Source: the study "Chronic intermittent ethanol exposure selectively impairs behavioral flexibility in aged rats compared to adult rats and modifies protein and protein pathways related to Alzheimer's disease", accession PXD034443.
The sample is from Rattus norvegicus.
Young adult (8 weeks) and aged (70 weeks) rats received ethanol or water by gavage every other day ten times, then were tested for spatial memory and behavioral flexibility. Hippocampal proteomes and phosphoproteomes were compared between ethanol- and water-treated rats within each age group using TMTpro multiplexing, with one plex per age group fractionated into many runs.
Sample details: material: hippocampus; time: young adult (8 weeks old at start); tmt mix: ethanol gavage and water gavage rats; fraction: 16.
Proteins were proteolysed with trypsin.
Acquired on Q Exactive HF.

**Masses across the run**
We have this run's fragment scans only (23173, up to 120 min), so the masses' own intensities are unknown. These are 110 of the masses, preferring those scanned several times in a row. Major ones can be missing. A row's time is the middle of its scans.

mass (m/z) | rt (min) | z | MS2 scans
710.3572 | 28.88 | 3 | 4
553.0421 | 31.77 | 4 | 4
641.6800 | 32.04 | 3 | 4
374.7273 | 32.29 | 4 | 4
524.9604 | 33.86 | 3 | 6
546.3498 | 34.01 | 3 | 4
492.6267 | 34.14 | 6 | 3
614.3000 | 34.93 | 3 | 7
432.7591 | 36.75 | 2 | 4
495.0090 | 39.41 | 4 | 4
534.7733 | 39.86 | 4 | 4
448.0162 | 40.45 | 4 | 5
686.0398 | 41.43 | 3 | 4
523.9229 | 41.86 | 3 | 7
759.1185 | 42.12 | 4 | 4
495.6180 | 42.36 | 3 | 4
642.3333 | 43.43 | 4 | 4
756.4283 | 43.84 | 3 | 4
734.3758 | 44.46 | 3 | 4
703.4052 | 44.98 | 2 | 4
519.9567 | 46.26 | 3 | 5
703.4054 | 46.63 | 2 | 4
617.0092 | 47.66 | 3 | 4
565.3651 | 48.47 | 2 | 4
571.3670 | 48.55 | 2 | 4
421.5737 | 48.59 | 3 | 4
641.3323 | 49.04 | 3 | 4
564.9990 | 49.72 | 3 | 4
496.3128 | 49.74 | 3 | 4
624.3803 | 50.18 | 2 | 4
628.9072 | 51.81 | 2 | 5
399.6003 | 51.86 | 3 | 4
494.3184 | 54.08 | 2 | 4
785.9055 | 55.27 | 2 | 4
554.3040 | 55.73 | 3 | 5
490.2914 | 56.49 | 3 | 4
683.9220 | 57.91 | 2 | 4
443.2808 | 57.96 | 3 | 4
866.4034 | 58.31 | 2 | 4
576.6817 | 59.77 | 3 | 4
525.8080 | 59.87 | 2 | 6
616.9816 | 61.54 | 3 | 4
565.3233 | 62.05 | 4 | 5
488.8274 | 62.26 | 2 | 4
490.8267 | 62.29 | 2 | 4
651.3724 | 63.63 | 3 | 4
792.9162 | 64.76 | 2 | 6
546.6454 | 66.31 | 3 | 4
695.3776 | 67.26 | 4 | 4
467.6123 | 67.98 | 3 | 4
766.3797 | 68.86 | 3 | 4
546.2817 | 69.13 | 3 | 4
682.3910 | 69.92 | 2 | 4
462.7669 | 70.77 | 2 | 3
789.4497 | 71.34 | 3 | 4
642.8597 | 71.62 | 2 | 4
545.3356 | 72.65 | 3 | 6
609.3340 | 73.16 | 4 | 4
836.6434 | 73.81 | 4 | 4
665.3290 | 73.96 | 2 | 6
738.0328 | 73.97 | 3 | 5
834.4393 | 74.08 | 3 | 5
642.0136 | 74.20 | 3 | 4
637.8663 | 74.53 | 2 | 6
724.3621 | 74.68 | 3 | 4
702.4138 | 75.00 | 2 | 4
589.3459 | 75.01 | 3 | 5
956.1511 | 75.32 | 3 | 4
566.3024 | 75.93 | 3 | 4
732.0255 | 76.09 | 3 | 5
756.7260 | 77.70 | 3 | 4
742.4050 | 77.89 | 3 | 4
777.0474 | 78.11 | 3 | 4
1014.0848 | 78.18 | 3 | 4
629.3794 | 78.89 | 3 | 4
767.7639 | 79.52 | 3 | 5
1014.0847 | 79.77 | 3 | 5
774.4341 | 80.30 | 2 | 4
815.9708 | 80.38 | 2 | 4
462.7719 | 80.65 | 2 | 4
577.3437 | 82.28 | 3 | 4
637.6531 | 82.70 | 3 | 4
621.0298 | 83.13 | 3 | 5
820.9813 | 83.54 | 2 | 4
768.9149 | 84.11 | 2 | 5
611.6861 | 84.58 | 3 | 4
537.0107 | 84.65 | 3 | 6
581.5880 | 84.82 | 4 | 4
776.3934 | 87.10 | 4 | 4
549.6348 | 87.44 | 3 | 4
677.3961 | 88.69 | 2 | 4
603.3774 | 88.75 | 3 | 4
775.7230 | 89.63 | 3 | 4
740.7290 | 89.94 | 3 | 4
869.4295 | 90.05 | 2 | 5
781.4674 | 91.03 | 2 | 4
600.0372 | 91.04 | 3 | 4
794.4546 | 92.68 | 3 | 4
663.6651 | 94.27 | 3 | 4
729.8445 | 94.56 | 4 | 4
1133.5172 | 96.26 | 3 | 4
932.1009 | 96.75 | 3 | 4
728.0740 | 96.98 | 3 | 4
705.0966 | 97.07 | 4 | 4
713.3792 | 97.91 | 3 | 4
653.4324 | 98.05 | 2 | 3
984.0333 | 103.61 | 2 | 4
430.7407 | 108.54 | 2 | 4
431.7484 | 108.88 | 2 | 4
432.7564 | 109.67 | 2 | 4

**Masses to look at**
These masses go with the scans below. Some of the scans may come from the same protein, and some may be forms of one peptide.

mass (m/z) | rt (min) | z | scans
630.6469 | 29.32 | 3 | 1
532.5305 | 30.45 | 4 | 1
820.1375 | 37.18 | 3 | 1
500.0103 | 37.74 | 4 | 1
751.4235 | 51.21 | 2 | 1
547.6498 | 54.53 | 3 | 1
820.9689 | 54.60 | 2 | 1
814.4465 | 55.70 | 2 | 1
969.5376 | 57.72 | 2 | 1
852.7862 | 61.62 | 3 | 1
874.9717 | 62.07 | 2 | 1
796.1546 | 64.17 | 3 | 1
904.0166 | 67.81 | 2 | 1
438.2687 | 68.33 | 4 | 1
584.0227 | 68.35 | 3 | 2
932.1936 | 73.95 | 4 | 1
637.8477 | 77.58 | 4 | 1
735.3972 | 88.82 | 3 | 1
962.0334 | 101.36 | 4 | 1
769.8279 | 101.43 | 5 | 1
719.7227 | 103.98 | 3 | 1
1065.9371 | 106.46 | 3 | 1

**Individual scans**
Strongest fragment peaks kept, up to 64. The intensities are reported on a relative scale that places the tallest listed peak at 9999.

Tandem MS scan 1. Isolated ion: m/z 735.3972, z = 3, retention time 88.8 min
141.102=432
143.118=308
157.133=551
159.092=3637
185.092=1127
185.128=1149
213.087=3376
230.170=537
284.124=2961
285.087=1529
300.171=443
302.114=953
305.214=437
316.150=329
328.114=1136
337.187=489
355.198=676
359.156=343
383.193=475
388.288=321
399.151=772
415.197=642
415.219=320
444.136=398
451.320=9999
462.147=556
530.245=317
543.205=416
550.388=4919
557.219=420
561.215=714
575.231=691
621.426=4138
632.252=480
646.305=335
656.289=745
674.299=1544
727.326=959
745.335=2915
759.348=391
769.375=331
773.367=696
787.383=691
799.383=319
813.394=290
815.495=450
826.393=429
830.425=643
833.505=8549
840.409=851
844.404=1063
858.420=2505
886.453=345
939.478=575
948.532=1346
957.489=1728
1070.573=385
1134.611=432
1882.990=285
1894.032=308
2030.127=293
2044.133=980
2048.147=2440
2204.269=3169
Rank 1: IAVGSDSDLVIWDPDAVK(tmtpro), near certain, 99%
Source protein: Dihydropyrimidinase-related protein 3 (Dpysl3, Q62952)
Ions assigned: a2+ at 157.133, Imm-W at 159.092, internal-DP-CO at 185.092, b2+ at 185.128, internal-DP at 213.087, internal-PDA at 284.124, internal-IW at 300.171, internal-WD at 302.114, tag ion at 305.214, internal-SDL at 316.150, internal-DPD at 328.114, internal-VGSD at 359.156, internal-PDAV at 383.193, internal-DPDA at 399.151, internal-IWD at 415.197, internal-SDLV at 415.219, y1+ at 451.320, y2+ at 550.388, y3+ at 621.426, b8-H2O+ at 727.326, b8+ at 745.335, y5-H2O+ at 815.495, a9+ at 830.425, y5+ at 833.505, b9-H2O+ at 840.409, b9+ at 858.420, b10-H2O+ at 939.478, y6+ at 948.532, b10+ at 957.489, b11+ at 1070.573, y7+ at 1134.611

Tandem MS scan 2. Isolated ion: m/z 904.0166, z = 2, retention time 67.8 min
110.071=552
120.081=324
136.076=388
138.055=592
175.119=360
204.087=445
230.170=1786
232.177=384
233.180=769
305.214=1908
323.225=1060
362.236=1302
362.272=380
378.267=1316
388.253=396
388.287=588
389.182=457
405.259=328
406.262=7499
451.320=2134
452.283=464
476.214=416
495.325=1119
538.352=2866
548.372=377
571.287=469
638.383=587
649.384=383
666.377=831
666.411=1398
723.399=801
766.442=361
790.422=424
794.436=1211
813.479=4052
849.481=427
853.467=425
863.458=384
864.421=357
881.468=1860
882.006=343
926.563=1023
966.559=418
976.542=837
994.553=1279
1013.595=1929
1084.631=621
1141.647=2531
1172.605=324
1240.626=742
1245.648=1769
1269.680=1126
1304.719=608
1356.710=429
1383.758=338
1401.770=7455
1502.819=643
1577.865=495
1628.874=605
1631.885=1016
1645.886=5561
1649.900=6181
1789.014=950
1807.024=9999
Rank 1: (tmtpro)-TPYGASIFQSK(tmtpro), near certain, 99%
Source protein: TLE family member 1, transcriptional corepressor (Tle1, A0A8I6AT29) (or a close relative)
Ions assigned: Imm-F at 120.081, Imm-Y at 136.076, tag ion at 305.214, a1+ at 378.267, internal-PYGA at 389.182, b1+ at 406.262, y1+ at 451.320, internal-PYGAS at 476.214, y2+ at 538.352, a3+ at 638.383, y3-NH3+ at 649.384, b3+ at 666.377, y3+ at 666.411, b4+ at 723.399, a5+ at 766.442, b5+ at 794.436, y4+ at 813.479, b6-H2O+ at 863.458, b6+ at 881.468, y5+ at 926.563, a7+ at 966.559, b7-H2O+ at 976.542, b7+ at 994.553, y6+ at 1013.595, y7+ at 1084.631, y8+ at 1141.647, b9+ at 1269.680, y9+ at 1304.719, b10+ at 1356.710, y10-H2O+ at 1383.758, y10+ at 1401.770, precursor+ at 1807.024

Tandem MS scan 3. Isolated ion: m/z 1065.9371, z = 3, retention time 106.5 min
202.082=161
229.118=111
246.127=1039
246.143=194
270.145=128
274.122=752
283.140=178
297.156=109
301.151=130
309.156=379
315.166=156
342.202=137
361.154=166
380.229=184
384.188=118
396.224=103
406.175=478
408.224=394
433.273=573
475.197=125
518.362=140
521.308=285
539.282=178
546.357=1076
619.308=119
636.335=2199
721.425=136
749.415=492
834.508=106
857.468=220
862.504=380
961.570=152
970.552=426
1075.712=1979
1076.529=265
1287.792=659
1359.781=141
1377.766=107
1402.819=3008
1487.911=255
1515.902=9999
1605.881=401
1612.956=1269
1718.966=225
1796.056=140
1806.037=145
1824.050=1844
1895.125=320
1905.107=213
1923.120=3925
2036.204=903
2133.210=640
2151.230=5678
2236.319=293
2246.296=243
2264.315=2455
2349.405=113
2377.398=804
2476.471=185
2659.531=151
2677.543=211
Rank 1: (tmtpro)-QIPK(tmtpro)PDDLPPNVLDLIVNSIC(cam)IN, near certain, 99%
Source protein: Plasma membrane calcium-transporting ATPase 4 (Atp2b4, Q64542)
Ions assigned: internal-NS at 202.082, y2-NH3+ at 229.118, internal-IC(cam)-CO at 246.127, y2+ at 246.143, internal-IC(cam) at 274.122, internal-VNS-H2O at 283.140, internal-NSI-H2O at 297.156, internal-VNS at 301.151, internal-PPN at 309.156, internal-NSI at 315.166, internal-LDL at 342.202, internal-SIC(cam) at 361.154, y3+ at 406.175, internal-PPNV at 408.224, b1+ at 433.273, internal-NSIC(cam) at 475.197, a2+ at 518.362, internal-PPNVL at 521.308, internal-PNVLD at 539.282, b2+ at 546.357, internal-PPNVLD at 636.335, internal-PK(tmtpro)PDD at 857.468, internal-PK(tmtpro)PDDL at 970.552, b4+ at 1075.712, b6+ at 1287.792, b7+ at 1402.819, a8+ at 1487.911, b8+ at 1515.902, b9+ at 1612.956, a11+ at 1796.056, b11-H2O+ at 1806.037, b11+ at 1824.050, a12+ at 1895.125, b12-H2O+ at 1905.107, b12+ at 1923.120, b13+ at 2036.204, b14-H2O+ at 2133.210, b14+ at 2151.230, a15+ at 2236.319, b15-H2O+ at 2246.296, b15+ at 2264.315, a16+ at 2349.405, b16+ at 2377.398, b17+ at 2476.471, b19-H2O+ at 2659.531, b19+ at 2677.543

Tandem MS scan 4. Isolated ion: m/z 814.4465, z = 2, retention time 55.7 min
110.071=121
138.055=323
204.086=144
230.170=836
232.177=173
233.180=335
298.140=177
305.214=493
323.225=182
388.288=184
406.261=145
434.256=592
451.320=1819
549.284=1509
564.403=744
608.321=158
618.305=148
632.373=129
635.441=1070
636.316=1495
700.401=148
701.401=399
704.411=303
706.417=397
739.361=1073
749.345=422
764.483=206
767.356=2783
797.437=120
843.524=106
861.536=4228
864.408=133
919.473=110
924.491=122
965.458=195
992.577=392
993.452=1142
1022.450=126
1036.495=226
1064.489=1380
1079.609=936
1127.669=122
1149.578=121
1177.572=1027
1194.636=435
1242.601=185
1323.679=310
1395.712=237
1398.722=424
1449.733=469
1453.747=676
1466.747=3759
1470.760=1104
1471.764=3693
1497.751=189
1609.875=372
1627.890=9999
Rank 1: (tmtpro)-EDSMPEALK(tmtpro), near certain, 99%
Source protein: FERM, ARHGEF and pleckstrin domain-containing protein 1 (Farp1, F1LYQ8)
Ions assigned: internal-PEA at 298.140, tag ion at 305.214, a1+ at 406.261, b1+ at 434.256, y1+ at 451.320, b2+ at 549.284, y2+ at 564.403, a3+ at 608.321, b3-H2O+ at 618.305, y3+ at 635.441, b3+ at 636.316, a4+ at 739.361, b4-H2O+ at 749.345, y4+ at 764.483, b4+ at 767.356, y5-H2O+ at 843.524, y5+ at 861.536, b5+ at 864.408, a6+ at 965.458, y6+ at 992.577, b6+ at 993.452, a7+ at 1036.495, b7+ at 1064.489, y7+ at 1079.609, a8+ at 1149.578, b8+ at 1177.572, y8+ at 1194.636, precursor+ at 1627.890

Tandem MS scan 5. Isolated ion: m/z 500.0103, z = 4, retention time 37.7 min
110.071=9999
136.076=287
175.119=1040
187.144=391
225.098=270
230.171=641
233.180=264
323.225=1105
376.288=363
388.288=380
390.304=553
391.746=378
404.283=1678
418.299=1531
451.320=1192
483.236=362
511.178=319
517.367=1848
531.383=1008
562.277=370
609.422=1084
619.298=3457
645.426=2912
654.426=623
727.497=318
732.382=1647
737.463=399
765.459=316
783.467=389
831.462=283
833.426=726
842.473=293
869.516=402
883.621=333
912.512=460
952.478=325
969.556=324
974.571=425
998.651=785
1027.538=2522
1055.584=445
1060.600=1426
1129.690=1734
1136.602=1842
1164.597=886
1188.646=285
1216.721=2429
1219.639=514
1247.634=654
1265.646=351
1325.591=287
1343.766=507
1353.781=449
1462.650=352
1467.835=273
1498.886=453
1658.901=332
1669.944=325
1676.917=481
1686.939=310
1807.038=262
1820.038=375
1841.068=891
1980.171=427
Rank 1: (tmtpro)-VLHEEDHTLGNC(cam)LR, near certain, 99%
Source protein: DNA-directed RNA polymerases I and III subunit RPAC2 (Polr1d, A0A8I6AK96)
Ions assigned: Imm-H at 110.071, y1+ at 175.119, a1+ at 376.288, b1+ at 404.283, internal-HEED at 511.178, b2+ at 517.367, y4+ at 562.277, y5+ at 619.298, b3+ at 654.426, y6+ at 732.382, b4-H2O+ at 765.459, b4+ at 783.467, y7+ at 833.426, b5+ at 912.512, y8-H2O+ at 952.478, b6+ at 1027.538, a7+ at 1136.602, b7+ at 1164.597, b8-H2O+ at 1247.634, b8+ at 1265.646, y11-H2O+ at 1325.591, y12-H2O+ at 1462.650

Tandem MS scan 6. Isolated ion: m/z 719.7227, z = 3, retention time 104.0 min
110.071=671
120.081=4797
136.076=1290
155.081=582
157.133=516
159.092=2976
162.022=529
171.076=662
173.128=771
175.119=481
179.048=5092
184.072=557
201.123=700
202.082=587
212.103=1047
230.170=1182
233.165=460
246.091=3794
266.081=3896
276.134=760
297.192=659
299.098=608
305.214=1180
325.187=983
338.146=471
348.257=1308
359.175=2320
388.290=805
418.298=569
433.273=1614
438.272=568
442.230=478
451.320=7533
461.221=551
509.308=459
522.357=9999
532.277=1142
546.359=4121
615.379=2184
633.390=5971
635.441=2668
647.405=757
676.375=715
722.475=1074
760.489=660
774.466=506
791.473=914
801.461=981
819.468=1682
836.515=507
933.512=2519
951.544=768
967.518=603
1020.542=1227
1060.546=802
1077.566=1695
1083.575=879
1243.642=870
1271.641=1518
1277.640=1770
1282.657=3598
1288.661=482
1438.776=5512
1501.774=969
Rank 1: MNLFQSITSALDNSLAK(tmtpro), near certain, 99%
Source protein: 2-oxoisovalerate dehydrogenase subunit beta, mitochondrial (Bckdhb, P35738)
Ions assigned: Imm-F at 120.081, b2+ at 246.091, tag ion at 305.214, b3+ at 359.175, y1+ at 451.320, y2+ at 522.357, y3+ at 635.441, y4+ at 722.475, y5+ at 836.515, y6+ at 951.544

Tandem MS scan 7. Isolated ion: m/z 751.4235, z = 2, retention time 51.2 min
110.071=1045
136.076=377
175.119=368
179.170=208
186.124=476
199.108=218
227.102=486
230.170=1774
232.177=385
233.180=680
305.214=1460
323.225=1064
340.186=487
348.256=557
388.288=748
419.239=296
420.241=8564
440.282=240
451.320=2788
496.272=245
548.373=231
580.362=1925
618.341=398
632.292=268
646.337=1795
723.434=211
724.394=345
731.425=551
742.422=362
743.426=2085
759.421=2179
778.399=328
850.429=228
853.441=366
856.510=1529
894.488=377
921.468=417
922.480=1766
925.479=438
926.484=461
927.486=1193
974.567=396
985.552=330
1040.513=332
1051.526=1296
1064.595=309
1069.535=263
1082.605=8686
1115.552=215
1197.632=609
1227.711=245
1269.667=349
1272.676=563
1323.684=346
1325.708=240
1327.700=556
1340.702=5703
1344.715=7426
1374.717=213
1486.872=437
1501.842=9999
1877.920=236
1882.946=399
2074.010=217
Rank 1: (tmtpro)-DPELYEK(tmtpro), near certain, 99%
Source protein: SR-related and CTD-associated factor 8 (Scaf8, Q63623)
Ions assigned: Imm-Y at 136.076, internal-PE-CO at 199.108, internal-PE at 227.102, tag ion at 305.214, internal-PEL at 340.186, b1+ at 420.241, y1+ at 451.320, y2+ at 580.362, a3+ at 618.341, internal-PELYE at 632.292, b3+ at 646.337, a4+ at 731.425, precursor-H2O++ at 742.422, y3+ at 743.426, b4+ at 759.421, y4+ at 856.510, a5+ at 894.488, b5+ at 922.480, y5+ at 985.552, b6+ at 1051.526, y6-H2O+ at 1064.595, y6+ at 1082.605, precursor+ at 1501.842

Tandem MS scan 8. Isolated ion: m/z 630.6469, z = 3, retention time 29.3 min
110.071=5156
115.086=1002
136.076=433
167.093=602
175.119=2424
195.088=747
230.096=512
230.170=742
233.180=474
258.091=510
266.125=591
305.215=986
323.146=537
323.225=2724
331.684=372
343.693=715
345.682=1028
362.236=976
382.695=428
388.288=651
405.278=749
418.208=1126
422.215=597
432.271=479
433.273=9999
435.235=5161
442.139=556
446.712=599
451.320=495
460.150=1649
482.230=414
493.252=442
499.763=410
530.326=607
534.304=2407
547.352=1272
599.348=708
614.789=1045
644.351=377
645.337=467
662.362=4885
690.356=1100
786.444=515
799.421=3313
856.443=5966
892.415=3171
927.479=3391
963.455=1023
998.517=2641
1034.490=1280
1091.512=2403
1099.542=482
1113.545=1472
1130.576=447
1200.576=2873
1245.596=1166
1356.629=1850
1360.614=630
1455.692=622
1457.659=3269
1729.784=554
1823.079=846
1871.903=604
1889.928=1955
Rank 1: (tmtpro)-GAPC(cam)SDAAGHQVPYR, near certain, 99%
Source protein: Di-N-acetylchitobiase (Ctbs, Q01460)
Ions assigned: Imm-H at 110.071, Imm-Y at 136.076, internal-GH-CO at 167.093, y1+ at 175.119, internal-GH at 195.088, internal-PC(cam)-CO at 230.096, internal-PC(cam) at 258.091, internal-HQ at 266.125, tag ion at 305.215, internal-GHQ at 323.146, y5++ at 331.684, b1+ at 362.236, a2+ at 405.278, y3-NH3+ at 418.208, internal-GHQV at 422.215, b2+ at 433.273, y3+ at 435.235, internal-PC(cam)SD at 460.150, y9++ at 499.763, b3+ at 530.326, y4+ at 534.304, b10++ at 614.789, y5-NH3+ at 645.337, y5+ at 662.362, b4+ at 690.356, y6+ at 799.421, y7+ at 856.443, b6+ at 892.415, y8+ at 927.479, b7+ at 963.455, y9+ at 998.517, b8+ at 1034.490, b9+ at 1091.512, y10+ at 1113.545, y11+ at 1200.576, b11+ at 1356.629, y12+ at 1360.614, b12+ at 1455.692, y13+ at 1457.659, precursor+ at 1889.928

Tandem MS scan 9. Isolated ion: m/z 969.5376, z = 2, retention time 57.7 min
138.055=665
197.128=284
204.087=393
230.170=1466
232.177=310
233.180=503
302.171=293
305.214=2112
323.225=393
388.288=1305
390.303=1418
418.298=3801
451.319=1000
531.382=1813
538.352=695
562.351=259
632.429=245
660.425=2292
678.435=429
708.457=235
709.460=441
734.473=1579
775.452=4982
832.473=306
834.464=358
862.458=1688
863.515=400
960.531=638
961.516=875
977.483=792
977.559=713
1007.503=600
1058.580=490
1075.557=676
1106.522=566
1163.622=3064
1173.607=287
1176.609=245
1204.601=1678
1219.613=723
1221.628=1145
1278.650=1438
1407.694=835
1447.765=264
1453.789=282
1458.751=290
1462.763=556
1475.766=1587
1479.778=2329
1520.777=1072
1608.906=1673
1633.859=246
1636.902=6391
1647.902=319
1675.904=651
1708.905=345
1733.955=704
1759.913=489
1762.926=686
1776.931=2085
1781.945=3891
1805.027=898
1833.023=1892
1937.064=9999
Rank 1: (tmtpro)-IIEN(deam)GENEK(tmtpro)PVS, near certain, 99%
Source protein: Oligoribonuclease, mitochondrial (Rexo2, Q5U1X1)
Ions assigned: internal-PV at 197.128, y3+ at 302.171, tag ion at 305.214, a1+ at 390.303, b1+ at 418.298, b2+ at 531.382, internal-EK(tmtpro) at 562.351, a3+ at 632.429, b3+ at 660.425, y4+ at 734.473, b4+ at 775.452, b5+ at 832.473, y5+ at 863.515, precursor-H2O++ at 960.531, b6+ at 961.516, y6+ at 977.559, b7+ at 1075.557, y8+ at 1163.622, a8+ at 1176.609, b8+ at 1204.601, y9+ at 1278.650, y10+ at 1407.694, y11+ at 1520.777, a9+ at 1608.906, b9+ at 1636.902, b10+ at 1733.955, a11+ at 1805.027, b11+ at 1833.023

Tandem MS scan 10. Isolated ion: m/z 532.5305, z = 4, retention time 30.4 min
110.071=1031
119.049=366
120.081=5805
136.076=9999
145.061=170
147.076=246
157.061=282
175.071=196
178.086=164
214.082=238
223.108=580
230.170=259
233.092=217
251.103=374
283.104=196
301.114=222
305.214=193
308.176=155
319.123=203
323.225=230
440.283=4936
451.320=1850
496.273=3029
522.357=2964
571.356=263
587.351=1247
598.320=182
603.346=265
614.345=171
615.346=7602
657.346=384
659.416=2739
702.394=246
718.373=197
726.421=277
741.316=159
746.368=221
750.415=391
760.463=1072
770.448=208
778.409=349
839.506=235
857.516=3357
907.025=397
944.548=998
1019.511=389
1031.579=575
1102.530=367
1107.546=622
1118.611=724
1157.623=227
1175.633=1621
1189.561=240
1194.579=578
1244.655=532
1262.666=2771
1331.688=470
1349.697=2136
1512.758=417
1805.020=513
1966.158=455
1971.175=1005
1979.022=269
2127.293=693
Rank 1: (tmtpro)-FYYSSGSSSPTHAK(tmtpro), near certain, 99%
Source protein: Claudin-11 (Cldn11, Q99P82)
Ions assigned: Imm-H at 110.071, Imm-F at 120.081, Imm-Y at 136.076, internal-SG at 145.061, internal-SS-CO at 147.076, internal-SS-H2O at 157.061, internal-SS at 175.071, internal-YS-CO at 223.108, internal-YS-H2O at 233.092, internal-YS at 251.103, tag ion at 305.214, internal-SSGS at 319.123, y1+ at 451.320, y2+ at 522.357, a2+ at 587.351, b2+ at 615.346, y3+ at 659.416, a3+ at 750.415, y4+ at 760.463, b3+ at 778.409, y5-H2O+ at 839.506, y5+ at 857.516, y6+ at 944.548, y7+ at 1031.579, y8+ at 1118.611, y9-H2O+ at 1157.623, y9+ at 1175.633, y10-H2O+ at 1244.655, y10+ at 1262.666, y11-H2O+ at 1331.688, y11+ at 1349.697, y12+ at 1512.758

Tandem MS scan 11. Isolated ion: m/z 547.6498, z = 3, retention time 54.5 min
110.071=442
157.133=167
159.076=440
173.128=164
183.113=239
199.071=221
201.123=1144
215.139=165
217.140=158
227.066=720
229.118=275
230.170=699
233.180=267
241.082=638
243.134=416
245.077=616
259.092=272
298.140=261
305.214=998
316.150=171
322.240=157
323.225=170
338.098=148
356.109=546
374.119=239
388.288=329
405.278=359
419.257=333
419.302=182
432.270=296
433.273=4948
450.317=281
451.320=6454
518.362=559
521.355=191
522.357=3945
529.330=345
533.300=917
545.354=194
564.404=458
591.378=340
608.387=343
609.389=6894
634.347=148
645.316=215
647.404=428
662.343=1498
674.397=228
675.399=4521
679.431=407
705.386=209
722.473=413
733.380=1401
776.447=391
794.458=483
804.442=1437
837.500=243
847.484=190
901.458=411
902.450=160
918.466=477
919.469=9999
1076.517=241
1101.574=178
Rank 1: (tmtpro)-QLEEDISAK(tmtpro), near certain, 99%
Source protein: Isoform 2 of Tropomyosin alpha-1 chain (Tpm1, P04692-2) (or a close relative)
Ions assigned: internal-SA at 159.076, internal-IS-CO at 173.128, internal-IS-H2O at 183.113, internal-IS at 201.123, internal-LE-CO at 215.139, internal-ED-H2O at 227.066, internal-DI at 229.118, internal-EE-H2O at 241.082, internal-LE at 243.134, internal-ED at 245.077, internal-EE at 259.092, internal-DIS-H2O at 298.140, tag ion at 305.214, internal-DIS at 316.150, internal-EED-H2O at 356.109, internal-EED at 374.119, a1+ at 405.278, y5++ at 419.257, b1+ at 433.273, y1+ at 451.320, a2+ at 518.362, y2+ at 522.357, b2-NH3+ at 529.330, y3-H2O+ at 591.378, y3+ at 609.389, a3+ at 647.404, b3+ at 675.399, y4+ at 722.473, a4+ at 776.447, b4+ at 804.442, y5+ at 837.500, b5-H2O+ at 901.458, b5-NH3+ at 902.450, b5+ at 919.469, b7-H2O+ at 1101.574
Likely also present: (tmtpro)-NNEALDDLK(tmtpro), 3+, precursor 547.31. Ions: b2+ at 533.300, y2+ at 564.404, b3+ at 662.343, y3+ at 679.431, b4+ at 733.380, y4+ at 794.458, b7+ at 1076.517

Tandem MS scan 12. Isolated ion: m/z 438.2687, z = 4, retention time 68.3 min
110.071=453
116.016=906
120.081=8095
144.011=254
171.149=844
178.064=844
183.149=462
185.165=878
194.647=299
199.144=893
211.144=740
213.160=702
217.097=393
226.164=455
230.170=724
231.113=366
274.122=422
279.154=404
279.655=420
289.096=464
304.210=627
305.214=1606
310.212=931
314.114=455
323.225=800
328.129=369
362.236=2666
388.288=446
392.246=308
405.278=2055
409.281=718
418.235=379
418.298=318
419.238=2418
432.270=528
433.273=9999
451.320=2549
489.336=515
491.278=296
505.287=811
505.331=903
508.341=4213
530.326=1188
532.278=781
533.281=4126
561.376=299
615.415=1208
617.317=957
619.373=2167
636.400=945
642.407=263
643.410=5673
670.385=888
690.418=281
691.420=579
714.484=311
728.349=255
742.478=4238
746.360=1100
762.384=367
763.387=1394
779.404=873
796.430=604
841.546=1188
Rank 1: (tmtpro)-GAPLVVIC(cam)QGK(tmtpro), near certain, 99%
Source protein: Dihydropyrimidinase-related protein 3 (Dpysl3, Q62952)
Ions assigned: internal-VV-CO at 171.149, internal-PL-CO at 183.149, internal-LV-CO at 185.165, internal-VV at 199.144, internal-PL at 211.144, internal-LV at 213.160, y1++ at 226.164, internal-IC(cam) at 274.122, internal-C(cam)Q at 289.096, tag ion at 305.214, internal-PLV at 310.212, b1+ at 362.236, a2+ at 405.278, internal-PLVV at 409.281, b2+ at 433.273, y1+ at 451.320, y2+ at 508.341, b3+ at 530.326, a4+ at 615.415, y3-NH3+ at 619.373, y3+ at 636.400, b4+ at 643.410, a5+ at 714.484, b5+ at 742.478, y4-NH3+ at 779.404, y4+ at 796.430, b6+ at 841.546

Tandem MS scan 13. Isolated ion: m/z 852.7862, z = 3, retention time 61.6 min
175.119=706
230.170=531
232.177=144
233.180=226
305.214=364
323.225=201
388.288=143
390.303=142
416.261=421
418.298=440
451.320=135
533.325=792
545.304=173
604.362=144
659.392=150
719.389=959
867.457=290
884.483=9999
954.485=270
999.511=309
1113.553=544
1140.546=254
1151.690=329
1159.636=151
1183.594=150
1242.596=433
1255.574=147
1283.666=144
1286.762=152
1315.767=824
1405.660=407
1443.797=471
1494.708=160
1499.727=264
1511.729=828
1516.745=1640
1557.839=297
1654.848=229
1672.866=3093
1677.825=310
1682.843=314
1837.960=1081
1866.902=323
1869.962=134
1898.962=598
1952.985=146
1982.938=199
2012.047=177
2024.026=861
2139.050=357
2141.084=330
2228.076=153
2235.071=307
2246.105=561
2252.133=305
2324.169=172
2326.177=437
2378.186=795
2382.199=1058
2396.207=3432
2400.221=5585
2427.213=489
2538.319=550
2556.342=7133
Rank 1: (tmtpro)-LDADK(tmtpro)YENDPELEQIR, near certain, 99%
Source protein: Acireductone dioxygenase (Adi1, Q562C9)
Ions assigned: y1+ at 175.119, tag ion at 305.214, a1+ at 390.303, y3+ at 416.261, b1+ at 418.298, b2+ at 533.325, y4+ at 545.304, b3+ at 604.362, b4+ at 719.389, y7-NH3+ at 867.457, y7+ at 884.483, y8+ at 999.511, y9+ at 1113.553, b5+ at 1151.690, y10+ at 1242.596, y11+ at 1405.660, b7+ at 1443.797, b8+ at 1557.839, b9-H2O+ at 1654.848, b9+ at 1672.866, y12+ at 1837.960, b11+ at 1898.962, y13+ at 1952.985, b12+ at 2012.047, y14+ at 2024.026, y15+ at 2139.050, b13+ at 2141.084, b14-NH3+ at 2252.133, precursor+ at 2556.342

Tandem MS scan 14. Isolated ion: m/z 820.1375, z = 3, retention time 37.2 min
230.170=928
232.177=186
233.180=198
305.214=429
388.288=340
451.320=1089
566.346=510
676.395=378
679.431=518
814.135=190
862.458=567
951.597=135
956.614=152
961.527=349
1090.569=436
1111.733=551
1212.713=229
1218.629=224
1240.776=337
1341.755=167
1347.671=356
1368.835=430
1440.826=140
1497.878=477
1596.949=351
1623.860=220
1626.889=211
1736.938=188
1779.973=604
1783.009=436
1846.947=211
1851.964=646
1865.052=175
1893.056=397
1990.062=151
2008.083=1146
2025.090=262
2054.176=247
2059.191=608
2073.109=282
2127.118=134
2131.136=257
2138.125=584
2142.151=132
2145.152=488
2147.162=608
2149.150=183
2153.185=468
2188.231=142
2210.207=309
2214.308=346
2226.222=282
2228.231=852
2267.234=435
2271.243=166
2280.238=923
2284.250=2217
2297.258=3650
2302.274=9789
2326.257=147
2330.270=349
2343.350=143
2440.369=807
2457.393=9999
Rank 1: NEK(tmtpro)GEVEQEK(tmtpro)LDK(tmtpro), near certain, 99%
Source protein: Plasma membrane calcium-transporting ATPase 4 (Atp2b4, Q64542)
Ions assigned: tag ion at 305.214, y1+ at 451.320, y2+ at 566.346, b3+ at 676.395, y3+ at 679.431, precursor-H2O+++ at 814.135, b5+ at 862.458, b6+ at 961.527, b7+ at 1090.569, y4+ at 1111.733, b8+ at 1218.629, y5+ at 1240.776, b9+ at 1347.671, y6+ at 1368.835, y7+ at 1497.878, y8+ at 1596.949, b10+ at 1779.973, y10+ at 1783.009, a11+ at 1865.052, b11+ at 1893.056, b12-H2O+ at 1990.062, b12+ at 2008.083

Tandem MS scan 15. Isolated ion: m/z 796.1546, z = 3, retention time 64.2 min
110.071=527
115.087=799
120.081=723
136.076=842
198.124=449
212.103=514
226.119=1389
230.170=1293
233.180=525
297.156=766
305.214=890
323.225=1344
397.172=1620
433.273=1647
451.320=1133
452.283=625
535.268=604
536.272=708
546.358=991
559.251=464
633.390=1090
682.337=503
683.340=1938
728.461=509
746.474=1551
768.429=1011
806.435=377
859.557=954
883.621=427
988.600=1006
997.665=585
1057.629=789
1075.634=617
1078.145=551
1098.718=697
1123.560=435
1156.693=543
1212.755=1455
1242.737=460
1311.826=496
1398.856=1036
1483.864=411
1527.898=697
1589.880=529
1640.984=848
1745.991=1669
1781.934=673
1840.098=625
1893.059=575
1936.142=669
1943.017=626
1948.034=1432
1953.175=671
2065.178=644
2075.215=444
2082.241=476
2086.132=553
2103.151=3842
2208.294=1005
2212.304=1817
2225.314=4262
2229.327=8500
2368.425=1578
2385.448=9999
Rank 1: (tmtpro)-QISILESVNTNK(tmtpro)K(tmtpro), near certain, 99%
Source protein: E3 UFM1-protein ligase 1 (Ufl1, B2GV24)
Ions assigned: tag ion at 305.214, b1+ at 433.273, y1+ at 451.320, b2+ at 546.358, b3+ at 633.390, b4-H2O+ at 728.461, b4+ at 746.474, b5+ at 859.557, y2+ at 883.621, b6+ at 988.600, y3+ at 997.665, b7-H2O+ at 1057.629, b7+ at 1075.634, y4+ at 1098.718, b8-H2O+ at 1156.693, y5+ at 1212.755, y6+ at 1311.826, y7+ at 1398.856, y8+ at 1527.898, y9+ at 1640.984, b12+ at 1936.142

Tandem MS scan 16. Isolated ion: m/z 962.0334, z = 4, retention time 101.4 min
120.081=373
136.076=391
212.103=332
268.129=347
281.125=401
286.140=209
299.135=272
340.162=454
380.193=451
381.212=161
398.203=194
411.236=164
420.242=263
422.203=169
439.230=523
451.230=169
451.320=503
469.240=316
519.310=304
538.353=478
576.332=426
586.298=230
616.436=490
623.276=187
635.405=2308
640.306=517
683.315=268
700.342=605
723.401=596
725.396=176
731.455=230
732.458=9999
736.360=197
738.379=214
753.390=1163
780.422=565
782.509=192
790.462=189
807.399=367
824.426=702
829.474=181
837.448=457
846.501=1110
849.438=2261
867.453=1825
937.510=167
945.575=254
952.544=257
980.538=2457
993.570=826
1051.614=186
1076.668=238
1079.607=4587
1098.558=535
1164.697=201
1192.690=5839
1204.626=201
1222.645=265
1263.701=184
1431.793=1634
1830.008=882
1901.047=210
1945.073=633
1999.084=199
Rank 1: (tmtpro)-DVGFGSLVLPGGSVAGNLAPSTLPAGNVFNPPSK(tmtpro), near certain, 99%
Source protein: SR-related and CTD-associated factor 8 (Scaf8, Q63623)
Ions assigned: Imm-F at 120.081, internal-NP at 212.103, internal-PST-H2O at 268.129, internal-PST at 286.140, internal-PGGS at 299.135, internal-PAGN at 340.162, internal-PGGSV at 398.203, b1+ at 420.242, internal-PAGNV at 439.230, y1+ at 451.320, internal-PGGSVA at 469.240, b2+ at 519.310, y2+ at 538.353, b3+ at 576.332, internal-PAGNVF at 586.298, y3+ at 635.405, b4+ at 723.401, y4+ at 732.458, b5+ at 780.422, y5-NH3+ at 829.474, y5+ at 846.501, b6-H2O+ at 849.438, b6+ at 867.453, a7+ at 952.544, b7+ at 980.538, y6+ at 993.570, a8+ at 1051.614, b8+ at 1079.607, a9+ at 1164.697, b9+ at 1192.690, y9+ at 1263.701, y11+ at 1431.793, y15+ at 1830.008, y16+ at 1901.047, b18+ at 1945.073, b19-NH3+ at 1999.084

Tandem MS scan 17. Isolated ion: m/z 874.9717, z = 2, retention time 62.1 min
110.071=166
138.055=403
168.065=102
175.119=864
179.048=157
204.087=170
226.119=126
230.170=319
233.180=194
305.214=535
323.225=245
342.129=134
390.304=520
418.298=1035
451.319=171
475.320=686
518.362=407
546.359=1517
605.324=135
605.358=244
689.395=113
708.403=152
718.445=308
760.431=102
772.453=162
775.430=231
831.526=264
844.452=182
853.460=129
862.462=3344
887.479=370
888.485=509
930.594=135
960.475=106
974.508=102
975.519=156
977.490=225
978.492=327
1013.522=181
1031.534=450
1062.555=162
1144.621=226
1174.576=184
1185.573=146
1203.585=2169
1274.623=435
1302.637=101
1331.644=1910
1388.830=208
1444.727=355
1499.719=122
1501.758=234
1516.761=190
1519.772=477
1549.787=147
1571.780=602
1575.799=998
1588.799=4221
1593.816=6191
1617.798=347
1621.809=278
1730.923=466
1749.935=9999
Rank 1: (tmtpro)-LGAPEN(deam)SGISTLER, near certain, 99%
Source protein: FERM, ARHGEF and pleckstrin domain-containing protein 1 (Farp1, F1LYQ8)
Ions assigned: y1+ at 175.119, internal-GAP at 226.119, tag ion at 305.214, internal-PEN(deam) at 342.129, a1+ at 390.304, b1+ at 418.298, b2+ at 475.320, a3+ at 518.362, b3+ at 546.359, y5+ at 605.324, b5+ at 772.453, y7+ at 775.430, y8-H2O+ at 844.452, y8+ at 862.462, b6+ at 887.479, b7+ at 974.508, y9+ at 977.490, b8-H2O+ at 1013.522, b8+ at 1031.534, b9+ at 1144.621, y11-H2O+ at 1185.573, y11+ at 1203.585, y12+ at 1274.623, y13+ at 1331.644

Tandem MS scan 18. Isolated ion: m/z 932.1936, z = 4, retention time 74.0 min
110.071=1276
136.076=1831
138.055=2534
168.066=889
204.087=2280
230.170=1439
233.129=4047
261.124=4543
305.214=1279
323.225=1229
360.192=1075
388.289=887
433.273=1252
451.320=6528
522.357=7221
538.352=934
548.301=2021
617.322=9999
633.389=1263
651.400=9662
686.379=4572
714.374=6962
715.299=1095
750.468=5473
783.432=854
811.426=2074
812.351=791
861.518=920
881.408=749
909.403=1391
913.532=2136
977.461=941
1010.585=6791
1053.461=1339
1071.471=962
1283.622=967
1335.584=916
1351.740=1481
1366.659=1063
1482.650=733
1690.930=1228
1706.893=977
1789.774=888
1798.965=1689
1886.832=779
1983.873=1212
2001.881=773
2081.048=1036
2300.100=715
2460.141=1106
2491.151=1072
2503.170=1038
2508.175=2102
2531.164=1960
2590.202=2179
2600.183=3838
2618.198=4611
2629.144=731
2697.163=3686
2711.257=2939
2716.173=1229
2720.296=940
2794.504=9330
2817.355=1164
Rank 1: (tmtpro)-QDS(ph)PPPPYDTYPRPPSMSC(cam)ASPYVEAK(tmtpro), near certain, 99%
Source protein: Connector enhancer of kinase suppressor of ras 2 (Cnksr2, Q9Z1T4)
Ions assigned: Imm-Y at 136.076, internal-PY-CO at 233.129, internal-PY at 261.124, tag ion at 305.214, internal-PYV at 360.192, b1+ at 433.273, y1+ at 451.320, y2+ at 522.357, b2+ at 548.301, b3-H3PO4+ at 617.322, y3-H2O+ at 633.389, y3+ at 651.400, b4-H3PO4+ at 714.374, b3+ at 715.299, y4+ at 750.468, b5-H3PO4+ at 811.426, b4+ at 812.351, a5+ at 881.408, b5+ at 909.403, y5+ at 913.532, y6+ at 1010.585, b9-H3PO4+ at 1283.622, b10+ at 1482.650, y16+ at 2081.048, b18-H3PO4+ at 2300.100, b20-H3PO4+ at 2531.164, b21-H3PO4+ at 2618.198, b20+ at 2629.144, b21+ at 2716.173, y21+ at 2720.296, y22+ at 2817.355

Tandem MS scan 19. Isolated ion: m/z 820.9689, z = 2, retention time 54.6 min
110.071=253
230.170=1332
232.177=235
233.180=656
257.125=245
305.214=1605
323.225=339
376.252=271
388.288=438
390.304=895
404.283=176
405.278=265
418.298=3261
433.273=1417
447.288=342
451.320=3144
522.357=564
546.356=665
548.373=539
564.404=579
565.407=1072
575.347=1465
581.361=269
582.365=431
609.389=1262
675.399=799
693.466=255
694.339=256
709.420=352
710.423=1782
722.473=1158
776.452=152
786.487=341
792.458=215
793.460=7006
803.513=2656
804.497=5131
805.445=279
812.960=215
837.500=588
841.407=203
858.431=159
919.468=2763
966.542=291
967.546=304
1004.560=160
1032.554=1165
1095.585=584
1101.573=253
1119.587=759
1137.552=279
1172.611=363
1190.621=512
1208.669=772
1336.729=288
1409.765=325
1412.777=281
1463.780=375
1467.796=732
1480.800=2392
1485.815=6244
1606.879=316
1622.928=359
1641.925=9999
The same neutral mass as scan 11, at another charge and at about the same time. The peaks in common include scan 11's b1+, b3+, b5+, y1+, y2+, y3+, y4+ and y5+.
Rank 1: (tmtpro)-QLEEDISAK(tmtpro), near certain, 99%
Source protein: Isoform 2 of Tropomyosin alpha-1 chain (Tpm1, P04692-2) (or a close relative)
Ions assigned: tag ion at 305.214, a1+ at 405.278, b1+ at 433.273, y1+ at 451.320, y2+ at 522.357, b2+ at 546.356, y3+ at 609.389, b3+ at 675.399, y4+ at 722.473, y5+ at 837.500, b5+ at 919.468, y6+ at 966.542, y6+ iso1 at 967.546, a6+ at 1004.560, b6+ at 1032.554, y7+ at 1095.585, b7-H2O+ at 1101.573, b7+ at 1119.587, b8-H2O+ at 1172.611, b8+ at 1190.621, y8+ at 1208.669

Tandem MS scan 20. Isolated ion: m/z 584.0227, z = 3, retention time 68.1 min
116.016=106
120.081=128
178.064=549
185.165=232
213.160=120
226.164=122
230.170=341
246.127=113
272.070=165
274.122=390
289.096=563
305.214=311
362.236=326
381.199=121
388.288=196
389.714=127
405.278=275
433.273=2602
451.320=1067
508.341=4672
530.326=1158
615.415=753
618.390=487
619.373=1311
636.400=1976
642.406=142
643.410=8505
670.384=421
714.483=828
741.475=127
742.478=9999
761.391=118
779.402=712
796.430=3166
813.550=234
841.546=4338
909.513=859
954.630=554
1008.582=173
The same neutral mass as scan 12, at another charge and at about the same time. Shared peaks include that scan's b4+, b5+, b6+, y1+, y1++, y2+, y3+ and y4+.
Rank 1: (tmtpro)-GAPLVVIC(cam)QGK(tmtpro), near certain, 99%
Source protein: Dihydropyrimidinase-related protein 3 (Dpysl3, Q62952)
Ions assigned: internal-LV-CO at 185.165, internal-LV at 213.160, y1++ at 226.164, internal-IC(cam)-CO at 246.127, internal-IC(cam) at 274.122, internal-C(cam)Q at 289.096, tag ion at 305.214, b1+ at 362.236, a2+ at 405.278, b2+ at 433.273, y1+ at 451.320, y2+ at 508.341, b3+ at 530.326, a4+ at 615.415, y3-H2O+ at 618.390, y3-NH3+ at 619.373, y3+ at 636.400, b4+ at 643.410, a5+ at 714.483, b5+ at 742.478, y4-NH3+ at 779.402, y4+ at 796.430, a6+ at 813.550, b6+ at 841.546, y5+ at 909.513, b7+ at 954.630, y6+ at 1008.582

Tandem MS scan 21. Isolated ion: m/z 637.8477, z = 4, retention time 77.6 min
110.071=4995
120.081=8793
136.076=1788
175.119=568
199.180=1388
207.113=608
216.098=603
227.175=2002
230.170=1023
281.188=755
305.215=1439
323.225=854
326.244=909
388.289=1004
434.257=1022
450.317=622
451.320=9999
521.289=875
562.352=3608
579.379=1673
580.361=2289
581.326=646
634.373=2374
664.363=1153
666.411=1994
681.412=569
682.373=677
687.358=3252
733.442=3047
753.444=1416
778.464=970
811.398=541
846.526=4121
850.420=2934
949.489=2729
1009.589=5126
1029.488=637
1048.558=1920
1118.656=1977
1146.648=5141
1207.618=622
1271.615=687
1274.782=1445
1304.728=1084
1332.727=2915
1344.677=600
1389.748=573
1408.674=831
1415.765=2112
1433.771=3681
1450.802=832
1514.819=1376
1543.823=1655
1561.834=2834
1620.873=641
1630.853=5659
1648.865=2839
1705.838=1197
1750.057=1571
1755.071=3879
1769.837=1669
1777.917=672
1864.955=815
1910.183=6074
Rank 1: (tmtpro)-ESLVLYHWTQSFSSQK(tmtpro), near certain, 99%
Source protein: Ganglioside-induced differentiation-associated protein 1-like 1 (Gdap1l1, B4F774)
Ions assigned: Imm-H at 110.071, Imm-F at 120.081, Imm-Y at 136.076, internal-QS at 216.098, tag ion at 305.215, internal-LVL at 326.244, b1+ at 434.257, y1+ at 451.320, b2+ at 521.289, y2-NH3+ at 562.352, y2+ at 579.379, b3+ at 634.373, y3+ at 666.411, b4+ at 733.442, y4+ at 753.444, b5+ at 846.526, y13-NH3++ at 949.489, b6+ at 1009.589, a7+ at 1118.656, b7+ at 1146.648, a8+ at 1304.728, b8+ at 1332.727, b9-H2O+ at 1415.765, b9+ at 1433.771, b10-H2O+ at 1543.823, b10+ at 1561.834, a11+ at 1620.873, b11-H2O+ at 1630.853, b11+ at 1648.865, b12-H2O+ at 1777.917, b13-H2O+ at 1864.955

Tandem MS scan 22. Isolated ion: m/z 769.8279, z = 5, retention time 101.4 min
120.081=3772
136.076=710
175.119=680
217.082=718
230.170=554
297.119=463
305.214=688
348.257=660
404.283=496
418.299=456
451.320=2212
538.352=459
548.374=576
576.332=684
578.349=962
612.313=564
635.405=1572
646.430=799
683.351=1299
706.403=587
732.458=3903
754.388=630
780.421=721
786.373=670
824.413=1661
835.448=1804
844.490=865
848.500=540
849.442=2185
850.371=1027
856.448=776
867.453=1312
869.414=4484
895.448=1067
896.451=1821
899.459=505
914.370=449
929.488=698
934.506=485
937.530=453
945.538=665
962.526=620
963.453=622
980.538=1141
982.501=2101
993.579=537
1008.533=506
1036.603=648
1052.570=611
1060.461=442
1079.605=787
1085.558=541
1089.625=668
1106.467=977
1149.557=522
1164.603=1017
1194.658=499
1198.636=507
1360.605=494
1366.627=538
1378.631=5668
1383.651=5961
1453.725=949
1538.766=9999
The same neutral mass as scan 16, at another charge and at about the same time. Shared peaks include that scan's b6+, b7+, b8+, y1+, y2+, y3+, y4+ and y6+.
Rank 1: (tmtpro)-DVGFGSLVLPGGSVAGNLAPSTLPAGNVFNPPSK(tmtpro), very likely, 90%
Source protein: SR-related and CTD-associated factor 8 (Scaf8, Q63623)
Ions assigned: Imm-F at 120.081, tag ion at 305.214, y1+ at 451.320, y2+ at 538.352, b3+ at 576.332, y3+ at 635.405, y4+ at 732.458, b5+ at 780.421, b6-H2O+ at 849.442, b6+ at 867.453, b7-H2O+ at 962.526, b7+ at 980.538, y6+ at 993.579, b8+ at 1079.605

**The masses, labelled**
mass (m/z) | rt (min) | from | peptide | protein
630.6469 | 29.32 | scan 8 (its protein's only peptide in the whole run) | (tmtpro)-GAPC(cam)SDAAGHQVPYR | Ctbs (rests on one peptide)
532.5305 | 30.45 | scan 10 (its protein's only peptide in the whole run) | (tmtpro)-FYYSSGSSSPTHAK(tmtpro) | Cldn11 (rests on one peptide)
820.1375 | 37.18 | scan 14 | NEK(tmtpro)GEVEQEK(tmtpro)LDK(tmtpro) | Atp2b4
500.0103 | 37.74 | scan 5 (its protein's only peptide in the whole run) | (tmtpro)-VLHEEDHTLGNC(cam)LR | Polr1d (rests on one peptide)
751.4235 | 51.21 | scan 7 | (tmtpro)-DPELYEK(tmtpro) | Scaf8
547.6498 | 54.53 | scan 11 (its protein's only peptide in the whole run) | (tmtpro)-QLEEDISAK(tmtpro) | Tpm1 (or a close relative) (rests on one peptide)
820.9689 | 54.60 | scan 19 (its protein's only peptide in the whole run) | (tmtpro)-QLEEDISAK(tmtpro) | Tpm1 (or a close relative) (rests on one peptide)
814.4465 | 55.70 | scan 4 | (tmtpro)-EDSMPEALK(tmtpro) | Farp1
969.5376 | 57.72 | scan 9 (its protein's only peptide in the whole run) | (tmtpro)-IIEN(deam)GENEK(tmtpro)PVS | Rexo2 (rests on one peptide)
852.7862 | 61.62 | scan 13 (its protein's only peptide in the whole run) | (tmtpro)-LDADK(tmtpro)YENDPELEQIR | Adi1 (rests on one peptide)
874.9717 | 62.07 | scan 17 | (tmtpro)-LGAPEN(deam)SGISTLER | Farp1
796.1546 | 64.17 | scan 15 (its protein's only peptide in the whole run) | (tmtpro)-QISILESVNTNK(tmtpro)K(tmtpro) | Ufl1 (rests on one peptide)
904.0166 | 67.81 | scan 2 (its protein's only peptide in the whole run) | (tmtpro)-TPYGASIFQSK(tmtpro) | Tle1 (or a close relative) (rests on one peptide)
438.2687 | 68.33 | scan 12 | (tmtpro)-GAPLVVIC(cam)QGK(tmtpro) | Dpysl3
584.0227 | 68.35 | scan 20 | (tmtpro)-GAPLVVIC(cam)QGK(tmtpro) | Dpysl3
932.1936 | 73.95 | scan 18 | (tmtpro)-QDS(ph)PPPPYDTYPRPPSMSC(cam)ASPYVEAK(tmtpro) | Cnksr2
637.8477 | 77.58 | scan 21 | (tmtpro)-ESLVLYHWTQSFSSQK(tmtpro) | Gdap1l1
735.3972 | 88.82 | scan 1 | IAVGSDSDLVIWDPDAVK(tmtpro) | Dpysl3
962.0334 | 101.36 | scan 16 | (tmtpro)-DVGFGSLVLPGGSVAGNLAPSTLPAGNVFNPPSK(tmtpro) | Scaf8
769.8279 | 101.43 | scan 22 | (tmtpro)-DVGFGSLVLPGGSVAGNLAPSTLPAGNVFNPPSK(tmtpro) | Scaf8
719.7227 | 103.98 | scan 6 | MNLFQSITSALDNSLAK(tmtpro) | Bckdhb
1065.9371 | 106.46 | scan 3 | (tmtpro)-QIPK(tmtpro)PDDLPPNVLDLIVNSIC(cam)IN | Atp2b4

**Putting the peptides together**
- Scans 1, 12 and 20: 2 peptides of Dihydropyrimidinase-related protein 3 (Dpysl3, Q62952). These scans cover residues 401-418 and 441-451 of its 570 residues.
- Scans 3 and 14: 2 peptides of Plasma membrane calcium-transporting ATPase 4 (Atp2b4, Q64542). These scans cover residues 489-511 and 733-745 of its 1203 residues.
- Scans 4 and 17: 2 peptides of FERM, ARHGEF and pleckstrin domain-containing protein 1 (Farp1, F1LYQ8). These scans cover residues 14-27 and 576-584 of its 1049 residues.
- Scans 7, 16 and 22: 2 peptides of SR-related and CTD-associated factor 8 (Scaf8, Q63623). These scans cover residues 729-762 and 1230-1236 of its 1268 residues.